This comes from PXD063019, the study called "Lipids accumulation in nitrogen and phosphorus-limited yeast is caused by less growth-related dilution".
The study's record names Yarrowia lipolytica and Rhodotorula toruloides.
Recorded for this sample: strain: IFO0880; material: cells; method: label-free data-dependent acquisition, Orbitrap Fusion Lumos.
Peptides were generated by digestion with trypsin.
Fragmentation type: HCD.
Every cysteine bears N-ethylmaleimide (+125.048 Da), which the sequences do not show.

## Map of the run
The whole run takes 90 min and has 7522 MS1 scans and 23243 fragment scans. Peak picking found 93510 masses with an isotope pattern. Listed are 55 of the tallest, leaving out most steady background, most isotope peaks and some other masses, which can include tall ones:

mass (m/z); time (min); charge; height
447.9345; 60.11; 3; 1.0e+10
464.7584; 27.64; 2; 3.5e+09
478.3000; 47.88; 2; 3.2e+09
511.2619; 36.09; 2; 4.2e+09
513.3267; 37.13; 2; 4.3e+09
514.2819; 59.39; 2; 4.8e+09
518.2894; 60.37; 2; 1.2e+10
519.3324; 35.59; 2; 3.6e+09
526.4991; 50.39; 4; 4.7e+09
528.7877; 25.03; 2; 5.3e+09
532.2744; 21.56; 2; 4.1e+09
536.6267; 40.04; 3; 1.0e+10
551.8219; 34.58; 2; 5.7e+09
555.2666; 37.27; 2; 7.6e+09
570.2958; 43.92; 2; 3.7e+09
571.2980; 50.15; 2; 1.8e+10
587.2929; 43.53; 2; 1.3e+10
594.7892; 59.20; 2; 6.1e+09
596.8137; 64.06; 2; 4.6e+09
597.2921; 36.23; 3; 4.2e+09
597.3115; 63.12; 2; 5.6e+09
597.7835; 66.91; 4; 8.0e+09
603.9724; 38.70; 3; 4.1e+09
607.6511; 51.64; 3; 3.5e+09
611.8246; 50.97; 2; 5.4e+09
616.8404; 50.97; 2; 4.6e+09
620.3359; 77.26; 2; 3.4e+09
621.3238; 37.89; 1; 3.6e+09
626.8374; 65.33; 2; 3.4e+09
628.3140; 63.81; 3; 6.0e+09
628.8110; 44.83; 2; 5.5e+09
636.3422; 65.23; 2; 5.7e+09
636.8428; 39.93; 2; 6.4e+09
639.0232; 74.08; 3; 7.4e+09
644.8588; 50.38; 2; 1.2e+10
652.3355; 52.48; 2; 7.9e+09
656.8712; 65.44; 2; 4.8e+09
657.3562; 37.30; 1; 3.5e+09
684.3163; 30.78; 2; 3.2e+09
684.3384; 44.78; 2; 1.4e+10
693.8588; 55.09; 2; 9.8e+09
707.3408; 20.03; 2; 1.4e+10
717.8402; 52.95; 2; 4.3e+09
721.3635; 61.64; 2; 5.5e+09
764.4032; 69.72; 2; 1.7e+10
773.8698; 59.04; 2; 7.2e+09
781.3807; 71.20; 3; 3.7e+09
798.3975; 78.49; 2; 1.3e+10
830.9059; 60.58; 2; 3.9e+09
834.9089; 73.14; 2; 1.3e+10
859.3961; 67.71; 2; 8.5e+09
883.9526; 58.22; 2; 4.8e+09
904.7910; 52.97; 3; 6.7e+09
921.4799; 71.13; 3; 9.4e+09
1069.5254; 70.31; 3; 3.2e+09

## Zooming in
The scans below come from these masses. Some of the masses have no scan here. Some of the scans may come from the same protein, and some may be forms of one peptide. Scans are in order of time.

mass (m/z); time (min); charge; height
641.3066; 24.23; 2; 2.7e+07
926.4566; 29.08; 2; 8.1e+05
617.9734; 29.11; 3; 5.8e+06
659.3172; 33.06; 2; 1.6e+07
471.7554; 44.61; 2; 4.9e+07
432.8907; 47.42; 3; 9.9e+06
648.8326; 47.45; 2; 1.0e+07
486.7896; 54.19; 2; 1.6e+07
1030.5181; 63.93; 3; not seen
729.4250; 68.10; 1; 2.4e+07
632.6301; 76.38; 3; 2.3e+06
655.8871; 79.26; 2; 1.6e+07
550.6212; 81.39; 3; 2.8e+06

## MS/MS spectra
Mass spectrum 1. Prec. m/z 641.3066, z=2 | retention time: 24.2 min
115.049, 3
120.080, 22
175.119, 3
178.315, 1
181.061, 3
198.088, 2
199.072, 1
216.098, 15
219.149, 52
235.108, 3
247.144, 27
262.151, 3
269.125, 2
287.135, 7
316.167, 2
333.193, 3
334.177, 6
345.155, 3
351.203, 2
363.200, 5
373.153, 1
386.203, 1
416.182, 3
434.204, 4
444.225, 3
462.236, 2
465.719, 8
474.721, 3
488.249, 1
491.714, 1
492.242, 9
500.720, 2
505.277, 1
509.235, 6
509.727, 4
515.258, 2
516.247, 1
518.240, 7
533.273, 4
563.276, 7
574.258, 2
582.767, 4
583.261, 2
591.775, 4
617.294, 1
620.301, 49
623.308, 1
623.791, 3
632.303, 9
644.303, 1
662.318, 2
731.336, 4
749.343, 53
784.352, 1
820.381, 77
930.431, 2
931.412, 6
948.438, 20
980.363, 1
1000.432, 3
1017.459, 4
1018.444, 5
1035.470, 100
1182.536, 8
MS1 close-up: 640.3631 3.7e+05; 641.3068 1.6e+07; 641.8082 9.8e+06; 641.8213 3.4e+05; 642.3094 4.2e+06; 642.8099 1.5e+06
Ranking: {"VFSQAEGAETSR": "high, 99%"}
Ion assignments: y1 +R (175.119), y2 +S (262.151), y3 +T (363.200), y4 +E (492.242), y5 +A (563.276), y6 +G (620.301), y7 +E (749.343), y8 +A (820.381), y9 +Q (948.438), y9^2 (474.721), y10 +S (1035.470), y10^2 (518.240), y11 +F (1182.536), y11^2 (591.775), b2 +VF (247.144), b3 +S (334.177), b4 +Q (462.236), b5 +A (533.273), b6 +E (662.318), y7-H2O (731.336), y9-H2O (930.431), y9-NH3 (931.412), y9-H2O^2 (465.719), y10-H2O (1017.459), y10-NH3 (1018.444), y10-H2O^2 (509.235), y10-NH3^2 (509.727), y11-H2O^2 (582.767), y11-NH3^2 (583.261), b3-H2O (316.167), b4-H2O (444.225), b5-H2O (515.258), b5-NH3 (516.247), b6-H2O (644.303), a2 (219.149), a5 (505.277), precursor-H2O^2 (632.303), int SQ-H2O (198.088), int SQ (216.098), int FS (235.108), int SQA-H2O (269.125), int SQA (287.135), int FSQA (434.204), Imm-F (120.080)

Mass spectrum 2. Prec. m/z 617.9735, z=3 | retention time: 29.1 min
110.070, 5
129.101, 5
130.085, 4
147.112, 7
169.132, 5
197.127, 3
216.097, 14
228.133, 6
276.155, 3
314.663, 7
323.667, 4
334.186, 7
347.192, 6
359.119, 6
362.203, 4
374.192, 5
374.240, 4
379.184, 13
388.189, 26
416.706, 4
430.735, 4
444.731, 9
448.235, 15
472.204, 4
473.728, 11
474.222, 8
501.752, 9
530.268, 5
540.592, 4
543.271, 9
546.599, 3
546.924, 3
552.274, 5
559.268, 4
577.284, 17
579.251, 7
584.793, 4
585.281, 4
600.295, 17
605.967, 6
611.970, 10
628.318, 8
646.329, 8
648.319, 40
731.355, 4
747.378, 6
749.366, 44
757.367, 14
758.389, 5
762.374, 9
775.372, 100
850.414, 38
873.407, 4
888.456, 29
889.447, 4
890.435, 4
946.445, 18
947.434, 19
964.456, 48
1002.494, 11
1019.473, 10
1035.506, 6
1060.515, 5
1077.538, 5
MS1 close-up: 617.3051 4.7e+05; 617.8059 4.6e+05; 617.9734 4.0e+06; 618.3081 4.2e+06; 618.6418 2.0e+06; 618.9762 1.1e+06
Ranking: {"PVHGGPTEINTTAETAEK": "high, 99%"}
Ion assignments: y1 +K (147.112), y2 +E (276.155), y3 +A (347.192), y5 +ET (577.284), y6 +A (648.319), y7 +T (749.366), y8 +T (850.414), y9 +N (964.456), y10 +I (1077.538), y14^2 (731.355), b2 +PV (197.127), b3 +H (334.186), b7 (646.329), b7^2 (323.667), b8 +E (775.372), b8^2 (388.189), b9 +I (888.456), b9^2 (444.731), b10 +N (1002.494), b10^2 (501.752), b11^2 +T (552.274), y1-H2O (129.101), y1-NH3 (130.085), y5-H2O (559.268), y8-H2O^2 (416.706), y9-H2O (946.445), y9-NH3 (947.434), y9-H2O^2 (473.728), y9-NH3^2 (474.222), y10-NH3 (1060.515), y10-H2O^2 (530.268), b7-H2O (628.318), b7-H2O^2 (314.663), b8-H2O (757.367), b8-H2O^2 (379.184), b11-H2O^2 (543.271), a2 (169.132), a8 (747.378), precursor-H2O^3 (611.970), int NT (216.097), int IN (228.133), Imm-H (110.070)

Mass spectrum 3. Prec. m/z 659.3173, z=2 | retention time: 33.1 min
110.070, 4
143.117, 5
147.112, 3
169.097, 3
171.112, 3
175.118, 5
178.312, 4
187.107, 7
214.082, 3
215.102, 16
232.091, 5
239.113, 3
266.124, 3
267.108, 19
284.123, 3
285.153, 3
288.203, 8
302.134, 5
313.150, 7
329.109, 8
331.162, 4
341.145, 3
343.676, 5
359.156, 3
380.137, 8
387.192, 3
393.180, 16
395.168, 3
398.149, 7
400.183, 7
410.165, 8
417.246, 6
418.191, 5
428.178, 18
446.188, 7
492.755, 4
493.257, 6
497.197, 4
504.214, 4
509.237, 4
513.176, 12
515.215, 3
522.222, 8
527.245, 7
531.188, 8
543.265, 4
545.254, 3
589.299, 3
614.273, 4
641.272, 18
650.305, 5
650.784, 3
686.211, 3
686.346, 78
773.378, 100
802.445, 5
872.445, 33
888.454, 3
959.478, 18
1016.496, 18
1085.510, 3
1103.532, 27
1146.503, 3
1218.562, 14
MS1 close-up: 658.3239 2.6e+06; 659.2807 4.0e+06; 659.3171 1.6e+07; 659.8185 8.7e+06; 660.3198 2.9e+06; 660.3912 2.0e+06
Ranking: {"VDSGSVSPGDEIR": "high, 99%"}
Ion assignments: y1 +R (175.118), y2 +I (288.203), y3 +E (417.246), y5 +GD (589.299), y6 +P (686.346), y6^2 (343.676), y7 +S (773.378), y7^2 (387.192), y8 +V (872.445), y9 +S (959.478), y10 +G (1016.496), y11 +S (1103.532), y12 +D (1218.562), b2 +VD (215.102), b3 +S (302.134), b4 +G (359.156), b5 +S (446.188), b6 +V (545.254), y11-H2O (1085.510), y11-H2O^2 (543.265), b3-H2O (284.123), b4-H2O (341.145), b5-H2O (428.178), b6-H2O (527.245), b7-H2O (614.273), a2 (187.107), a4 (331.162), a5 (418.191), precursor-H2O^2 (650.305), int SGS-H2O (214.082), int SGS (232.091)

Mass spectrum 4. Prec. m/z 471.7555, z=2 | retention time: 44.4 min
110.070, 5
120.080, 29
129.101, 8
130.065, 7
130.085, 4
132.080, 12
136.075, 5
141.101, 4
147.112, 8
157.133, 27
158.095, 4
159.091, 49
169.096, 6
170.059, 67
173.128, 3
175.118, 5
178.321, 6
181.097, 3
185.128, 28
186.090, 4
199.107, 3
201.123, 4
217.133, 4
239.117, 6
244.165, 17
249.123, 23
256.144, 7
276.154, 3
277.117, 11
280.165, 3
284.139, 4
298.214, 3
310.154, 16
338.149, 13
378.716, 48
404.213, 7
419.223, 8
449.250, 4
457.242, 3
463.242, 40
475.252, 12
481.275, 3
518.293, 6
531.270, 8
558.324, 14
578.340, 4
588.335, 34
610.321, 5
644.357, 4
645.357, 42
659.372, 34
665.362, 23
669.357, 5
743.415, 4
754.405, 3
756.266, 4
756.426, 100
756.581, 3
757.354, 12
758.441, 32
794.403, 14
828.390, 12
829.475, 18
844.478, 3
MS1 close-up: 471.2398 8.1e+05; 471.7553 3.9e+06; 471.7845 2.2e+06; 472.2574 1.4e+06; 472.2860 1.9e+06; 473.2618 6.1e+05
Ranking: {"WPALAQEK": "high, 99%"}
Ion assignments: y1 +K (147.112), y2 +E (276.154), y3 +Q (404.213), y4 +A (475.252), y5 +L (588.335), y6 +A (659.372), y7 +P (756.426), y7^2 (378.716), b2 +WP (284.139), y1-H2O (129.101), y1-NH3 (130.085), y4-H2O (457.242), a2 (256.144), precursor-NH3^2 (463.242), int PALAQ (481.275), int PALAQE (610.321), Imm-W (159.091)

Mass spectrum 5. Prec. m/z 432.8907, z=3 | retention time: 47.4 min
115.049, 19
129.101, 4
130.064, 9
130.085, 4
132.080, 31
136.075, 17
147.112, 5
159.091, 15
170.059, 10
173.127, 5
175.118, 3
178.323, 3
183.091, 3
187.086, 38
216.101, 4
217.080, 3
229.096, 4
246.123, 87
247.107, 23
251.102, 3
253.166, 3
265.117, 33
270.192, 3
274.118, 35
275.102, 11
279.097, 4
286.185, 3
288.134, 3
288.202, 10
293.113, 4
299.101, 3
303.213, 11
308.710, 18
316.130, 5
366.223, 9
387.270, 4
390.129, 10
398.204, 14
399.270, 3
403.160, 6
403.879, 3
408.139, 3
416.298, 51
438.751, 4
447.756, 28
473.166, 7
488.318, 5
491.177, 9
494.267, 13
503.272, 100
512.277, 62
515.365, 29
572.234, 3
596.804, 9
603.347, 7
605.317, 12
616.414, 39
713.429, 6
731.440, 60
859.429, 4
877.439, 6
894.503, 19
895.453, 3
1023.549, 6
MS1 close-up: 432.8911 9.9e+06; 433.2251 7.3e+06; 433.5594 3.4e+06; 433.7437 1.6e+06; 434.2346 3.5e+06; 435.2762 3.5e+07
Ranking: {"SWEYDTVLRK": "high, 99%"}
Ion assignments: y1 +K (147.112), y2 +R (303.213), y3 +L (416.298), y4 +V (515.365), y5 +T (616.414), y5^2 (308.710), y6 +D (731.440), y6^2 (366.223), y7 +Y (894.503), y7^2 (447.756), y8 +E (1023.549), y8^2 (512.277), y9^2 +W (605.317), y9^3 (403.879), b2 +SW (274.118), b3 +E (403.160), y1-H2O (129.101), y1-NH3 (130.085), y2-NH3 (286.185), y3-NH3 (399.270), y6-H2O (713.429), y7-H2O^2 (438.751), y8-H2O^2 (503.272), y9-NH3^2 (596.804), a2 (246.123), int DT (217.080), int YD-CO (251.102), int EY-CO (265.117), int LR (270.192), int EY-H2O (275.102), int YD (279.097), int WE-CO (288.134), int EY (293.113), int WE (316.130), int EYD-H2O (390.129), int EYD (408.139), Imm-Y (136.075), Imm-W (159.091)

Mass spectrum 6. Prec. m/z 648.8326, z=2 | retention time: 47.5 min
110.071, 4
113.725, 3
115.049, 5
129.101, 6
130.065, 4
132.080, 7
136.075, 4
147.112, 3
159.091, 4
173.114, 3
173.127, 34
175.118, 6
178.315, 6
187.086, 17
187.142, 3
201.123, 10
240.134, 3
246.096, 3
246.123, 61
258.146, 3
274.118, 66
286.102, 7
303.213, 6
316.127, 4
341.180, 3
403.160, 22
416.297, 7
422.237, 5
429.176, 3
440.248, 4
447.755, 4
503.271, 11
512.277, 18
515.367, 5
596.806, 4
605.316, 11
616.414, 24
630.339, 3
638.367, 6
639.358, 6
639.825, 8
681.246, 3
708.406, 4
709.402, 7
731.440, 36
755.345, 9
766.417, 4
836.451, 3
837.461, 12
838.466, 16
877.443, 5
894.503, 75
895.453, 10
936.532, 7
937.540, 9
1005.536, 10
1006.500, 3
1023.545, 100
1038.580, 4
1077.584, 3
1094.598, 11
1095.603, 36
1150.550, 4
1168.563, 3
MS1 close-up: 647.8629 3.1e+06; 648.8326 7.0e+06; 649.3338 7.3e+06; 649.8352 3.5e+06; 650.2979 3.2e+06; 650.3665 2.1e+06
The same neutral mass as scan 5, in a different charge state and at about the same time. Recurring here: scan 5's y4, y5, y6, y7, y7^2, y8, y8^2 and y9^2.
Ranking: {"SWEYDTVLRK": "high, 99%"}
Ion assignments: y1 +K (147.112), y2 +R (303.213), y3 +L (416.297), y4 +V (515.367), y5 +T (616.414), y6 +D (731.440), y7 +Y (894.503), y7^2 (447.755), y8 +E (1023.545), y8^2 (512.277), y9^2 +W (605.316), b2 +SW (274.118), b3 +E (403.160), b5 +YD (681.246), b9 (1150.550), y1-H2O (129.101), y8-H2O (1005.536), y8-H2O^2 (503.271), y9-NH3^2 (596.806), a2 (246.123), precursor-H2O^2 (639.825), int TV-CO (173.127), int TV (201.123), int WE (316.127), Imm-Y (136.075), Imm-W (159.091)

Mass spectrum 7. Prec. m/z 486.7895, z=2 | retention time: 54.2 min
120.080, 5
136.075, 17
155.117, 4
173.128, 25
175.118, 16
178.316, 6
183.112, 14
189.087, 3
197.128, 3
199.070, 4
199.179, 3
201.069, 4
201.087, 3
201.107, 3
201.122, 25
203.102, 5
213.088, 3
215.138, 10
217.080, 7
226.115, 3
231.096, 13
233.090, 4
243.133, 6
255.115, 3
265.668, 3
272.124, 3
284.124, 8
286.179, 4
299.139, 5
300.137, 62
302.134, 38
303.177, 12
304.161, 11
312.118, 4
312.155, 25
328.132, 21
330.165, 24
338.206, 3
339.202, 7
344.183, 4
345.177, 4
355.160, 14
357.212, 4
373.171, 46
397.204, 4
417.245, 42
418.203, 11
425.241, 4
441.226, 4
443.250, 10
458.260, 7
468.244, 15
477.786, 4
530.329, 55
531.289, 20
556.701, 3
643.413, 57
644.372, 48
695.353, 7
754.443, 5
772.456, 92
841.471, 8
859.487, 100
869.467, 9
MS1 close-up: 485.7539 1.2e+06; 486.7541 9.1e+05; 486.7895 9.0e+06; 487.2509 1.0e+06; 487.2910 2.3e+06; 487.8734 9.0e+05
Ranking: {"LSELILER": "high, 99%"}
Ion assignments: y1 +R (175.118), y2 +E (304.161), y3 +L (417.245), y4 +I (530.329), y4^2 (265.668), y5 +L (643.413), y6 +E (772.456), y7 +S (859.487), b2 +LS (201.122), b3 +E (330.165), b4 +L (443.250), y6-H2O (754.443), y7-H2O (841.471), b2-H2O (183.112), b3-H2O (312.155), b4-H2O (425.241), a2 (173.128), precursor-H2O^2 (477.786), int SE-CO (189.087), int SE-H2O (199.070), int EL-CO (215.138), int SE (217.080), int EL (243.133)

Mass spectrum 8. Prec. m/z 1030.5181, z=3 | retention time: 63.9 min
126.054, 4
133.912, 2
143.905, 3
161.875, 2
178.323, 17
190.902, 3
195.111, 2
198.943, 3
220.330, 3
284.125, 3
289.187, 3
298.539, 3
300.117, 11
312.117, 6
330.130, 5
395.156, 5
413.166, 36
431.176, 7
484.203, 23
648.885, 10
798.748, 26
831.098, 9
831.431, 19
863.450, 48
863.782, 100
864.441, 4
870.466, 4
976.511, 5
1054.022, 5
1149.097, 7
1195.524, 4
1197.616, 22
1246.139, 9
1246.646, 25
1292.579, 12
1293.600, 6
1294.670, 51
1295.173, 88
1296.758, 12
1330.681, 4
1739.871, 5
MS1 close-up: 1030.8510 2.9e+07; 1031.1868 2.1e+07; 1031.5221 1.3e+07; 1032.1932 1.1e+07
Ranking: {"(ac)-ASETAPPPPFTPDSPSGDPSRKPTLLDAAK": "fairly high, 90%"}
Ion assignments: y3 +AAK (289.187), y12 (1296.758), y12^2 (648.885), y17^2 (870.466), y19^2 +PD (976.511), y22^2 +PFT (1149.097), y23^2 +P (1197.616), y24^2 +P (1246.139), y25^2 +P (1294.670), b3 +(ac)-ASE (330.130), b4 +T (431.176), b3-H2O (312.117), b4-H2O (413.166), b5-H2O (484.203), int PDS (300.117), y24^2 iso1 (1246.646), y25^2 iso1 (1295.173)

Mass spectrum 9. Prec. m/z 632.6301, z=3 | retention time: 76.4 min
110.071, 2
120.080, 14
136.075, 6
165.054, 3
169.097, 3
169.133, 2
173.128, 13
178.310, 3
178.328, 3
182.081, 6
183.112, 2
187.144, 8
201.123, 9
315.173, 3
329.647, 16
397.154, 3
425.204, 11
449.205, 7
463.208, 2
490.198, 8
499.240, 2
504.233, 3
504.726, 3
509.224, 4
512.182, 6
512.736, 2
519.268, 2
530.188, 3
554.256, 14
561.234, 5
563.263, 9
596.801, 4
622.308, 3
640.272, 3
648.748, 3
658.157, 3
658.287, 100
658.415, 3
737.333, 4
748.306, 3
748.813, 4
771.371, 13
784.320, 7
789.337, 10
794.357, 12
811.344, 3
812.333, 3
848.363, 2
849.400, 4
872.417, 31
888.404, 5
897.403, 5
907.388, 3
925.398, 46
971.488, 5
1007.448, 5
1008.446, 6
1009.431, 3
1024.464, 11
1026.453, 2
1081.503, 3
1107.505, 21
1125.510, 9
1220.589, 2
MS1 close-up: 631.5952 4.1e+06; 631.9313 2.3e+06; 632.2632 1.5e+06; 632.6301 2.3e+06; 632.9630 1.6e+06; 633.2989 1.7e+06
Ranking: {"AGGHWLDGMVTIPACDK": "high, 99%"}
Ion assignments: y3 +CDK (490.198), y4 +A (561.234), y5 +P (658.287), y5^2 (329.647), y6 +I (771.371), y7 +T (872.417), y8 +V (971.488), b5 (509.224), b6 +L (622.308), b7 +D (737.333), b8 +G (794.357), b9 +M (925.398), b9^2 (463.208), b10 +V (1024.464), b10^2 (512.736), b11 +T (1125.510), b11^2 (563.263), y5-H2O (640.272), b9-H2O (907.388), b11-H2O (1107.505), b11-H2O^2 (554.256), b12-H2O (1220.589), a9 (897.403), int PA (169.097), int VT-CO (173.128), int VT-H2O (183.112), int VT (201.123), int PAC (397.154), int PACD (512.182), Imm-H (110.071)

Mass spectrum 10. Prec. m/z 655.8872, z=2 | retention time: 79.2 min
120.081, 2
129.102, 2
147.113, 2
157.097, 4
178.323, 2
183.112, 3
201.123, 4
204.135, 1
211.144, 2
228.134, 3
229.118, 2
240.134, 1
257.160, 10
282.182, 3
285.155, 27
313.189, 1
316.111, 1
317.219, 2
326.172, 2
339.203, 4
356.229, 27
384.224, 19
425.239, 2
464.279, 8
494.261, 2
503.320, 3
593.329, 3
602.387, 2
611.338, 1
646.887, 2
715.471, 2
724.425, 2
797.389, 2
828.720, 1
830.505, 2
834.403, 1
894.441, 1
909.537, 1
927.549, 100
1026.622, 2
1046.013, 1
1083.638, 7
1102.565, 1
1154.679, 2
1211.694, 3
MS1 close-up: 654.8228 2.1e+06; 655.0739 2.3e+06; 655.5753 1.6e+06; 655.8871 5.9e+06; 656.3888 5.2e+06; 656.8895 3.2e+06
Ranking: {"VGAGVPDIVSVLGK": "high, 99%"}
Ion assignments: y1 +K (147.113), y2 +G (204.135), y3 +L (317.219), y5 +SV (503.320), y6 +V (602.387), y7 +I (715.471), y8 +D (830.505), y9 +P (927.549), y9^2 (464.279), y10 +V (1026.622), y11 +G (1083.638), y12 +A (1154.679), y13 +G (1211.694), b2 +VG (157.097), b3 +A (228.134), b4 +G (285.155), b5 +V (384.224), y9-H2O (909.537), a2 (129.102), a4 (257.160), a5 (356.229), precursor-H2O^2 (646.887), int DI-CO (201.123), int DI (229.118), int PDI (326.172), int VPDI (425.239), int PDIVSV (611.338)

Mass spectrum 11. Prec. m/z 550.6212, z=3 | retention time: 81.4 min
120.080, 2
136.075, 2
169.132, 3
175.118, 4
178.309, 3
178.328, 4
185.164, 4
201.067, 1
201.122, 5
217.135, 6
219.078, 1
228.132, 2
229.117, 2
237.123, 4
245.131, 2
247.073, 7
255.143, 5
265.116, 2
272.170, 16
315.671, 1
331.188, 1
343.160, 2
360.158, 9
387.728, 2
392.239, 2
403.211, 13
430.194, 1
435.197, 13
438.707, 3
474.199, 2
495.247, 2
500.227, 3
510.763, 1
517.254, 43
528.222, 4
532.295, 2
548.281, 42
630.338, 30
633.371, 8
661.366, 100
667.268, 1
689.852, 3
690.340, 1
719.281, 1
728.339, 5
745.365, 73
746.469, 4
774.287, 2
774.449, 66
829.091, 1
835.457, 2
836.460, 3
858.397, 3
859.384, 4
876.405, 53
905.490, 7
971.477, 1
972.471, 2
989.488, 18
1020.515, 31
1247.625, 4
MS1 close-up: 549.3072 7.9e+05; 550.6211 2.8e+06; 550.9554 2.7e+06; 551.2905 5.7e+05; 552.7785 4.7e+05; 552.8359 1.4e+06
Ranking: {"RYDLILMDLNMPR": "high, 99%"}
Ion assignments: y1 +R (175.118), y2 +P (272.170), y3 +M (403.211), y4 +N (517.254), y5 +L (630.338), y5^2 (315.671), y6 +D (745.365), y7 +M (876.405), y7^2 (438.707), y8 +L (989.488), y8^2 (495.247), b3 +RYD (435.197), b4 +L (548.281), b5 +I (661.366), b5^2 (331.188), b6 +L (774.449), b6^2 (387.728), b7 +M (905.490), b8 +D (1020.515), b8^2 (510.763), b11^2 +LNM (689.852), y2-NH3 (255.143), y4-NH3 (500.227), y6-NH3 (728.339), y7-H2O (858.397), y7-NH3 (859.384), y7-NH3^2 (430.194), y8-H2O (971.477), y8-NH3 (972.471), a5 (633.371), int DL-CO (201.122), int LM-CO (217.135), int MD-CO (219.078), int LN (228.132), int DL (229.117), int LM (245.131), int MD (247.073), int DLN (343.160), int LMD (360.158), int MDLN (474.199), Imm-Y (136.075)

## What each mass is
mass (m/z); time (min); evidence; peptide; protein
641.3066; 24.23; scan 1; VFSQAEGAETSR; histidine kinase (A0A0K3CGS6)
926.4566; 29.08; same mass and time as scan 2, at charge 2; PVHGGPTEINTTAETAEK; BY PROTMAP: gi|342320638|gb|EGU12577.1| Proteophosphoglycan ppg4 [Rhodotorula glutinis ATCC 204091] (A0A0K3C5Z4)
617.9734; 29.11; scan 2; PVHGGPTEINTTAETAEK; BY PROTMAP: gi|342320638|gb|EGU12577.1| Proteophosphoglycan ppg4 [Rhodotorula glutinis ATCC 204091] (A0A0K3C5Z4)
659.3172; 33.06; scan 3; VDSGSVSPGDEIR; histidine kinase (A0A0K3CGS6)
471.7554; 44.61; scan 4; WPALAQEK; Glutamate--tRNA ligase, mitochondrial (A0A0K3CFM2)
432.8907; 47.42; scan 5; SWEYDTVLRK; BY PROTMAP: gi|342320638|gb|EGU12577.1| Proteophosphoglycan ppg4 [Rhodotorula glutinis ATCC 204091] (A0A0K3C5Z4)
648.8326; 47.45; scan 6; SWEYDTVLRK; BY PROTMAP: gi|342320638|gb|EGU12577.1| Proteophosphoglycan ppg4 [Rhodotorula glutinis ATCC 204091] (A0A0K3C5Z4)
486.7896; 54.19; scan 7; LSELILER; histidine kinase (A0A0K3CGS6)
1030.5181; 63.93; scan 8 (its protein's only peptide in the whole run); (ac)-ASETAPPPPFTPDSPSGDPSRKPTLLDAAK; Cytochrome c oxidase assembly protein COX20, mitochondrial (A0A0K3CP41) (rests on one peptide)
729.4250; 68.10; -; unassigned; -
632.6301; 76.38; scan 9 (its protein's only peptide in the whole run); AGGHWLDGMVTIPACDK; dihydroxy-acid dehydratase (A0A2T0A2X4) (rests on one peptide)
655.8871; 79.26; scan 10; VGAGVPDIVSVLGK; Glutamate--tRNA ligase, mitochondrial (A0A0K3CFM2)
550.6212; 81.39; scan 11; RYDLILMDLNMPR; histidine kinase (A0A0K3CGS6)

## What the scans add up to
- Scans 1, 3, 7 and 11: 4 peptides of histidine kinase (FGENESH: predicted gene_7.419, A0A0K3CGS6). These scans cover residues 201-213, 852-859, 2169-2180 and 2432-2444 of its 2650 residues.
- Scans 2, 5 and 6: 2 peptides of BY PROTMAP: gi|342320638|gb|EGU12577.1| Proteophosphoglycan ppg4 [Rhodotorula glutinis ATCC 204091] (FGENESH: predicted gene_1.119, A0A0K3C5Z4). These scans cover residues 361-378 and 437-446 of its 1058 residues.
- Scans 4 and 10: 2 peptides of Glutamate--tRNA ligase, mitochondrial (FGENESH: predicted gene_6.78, A0A0K3CFM2). These scans cover residues 422-429 and 548-561 of its 581 residues.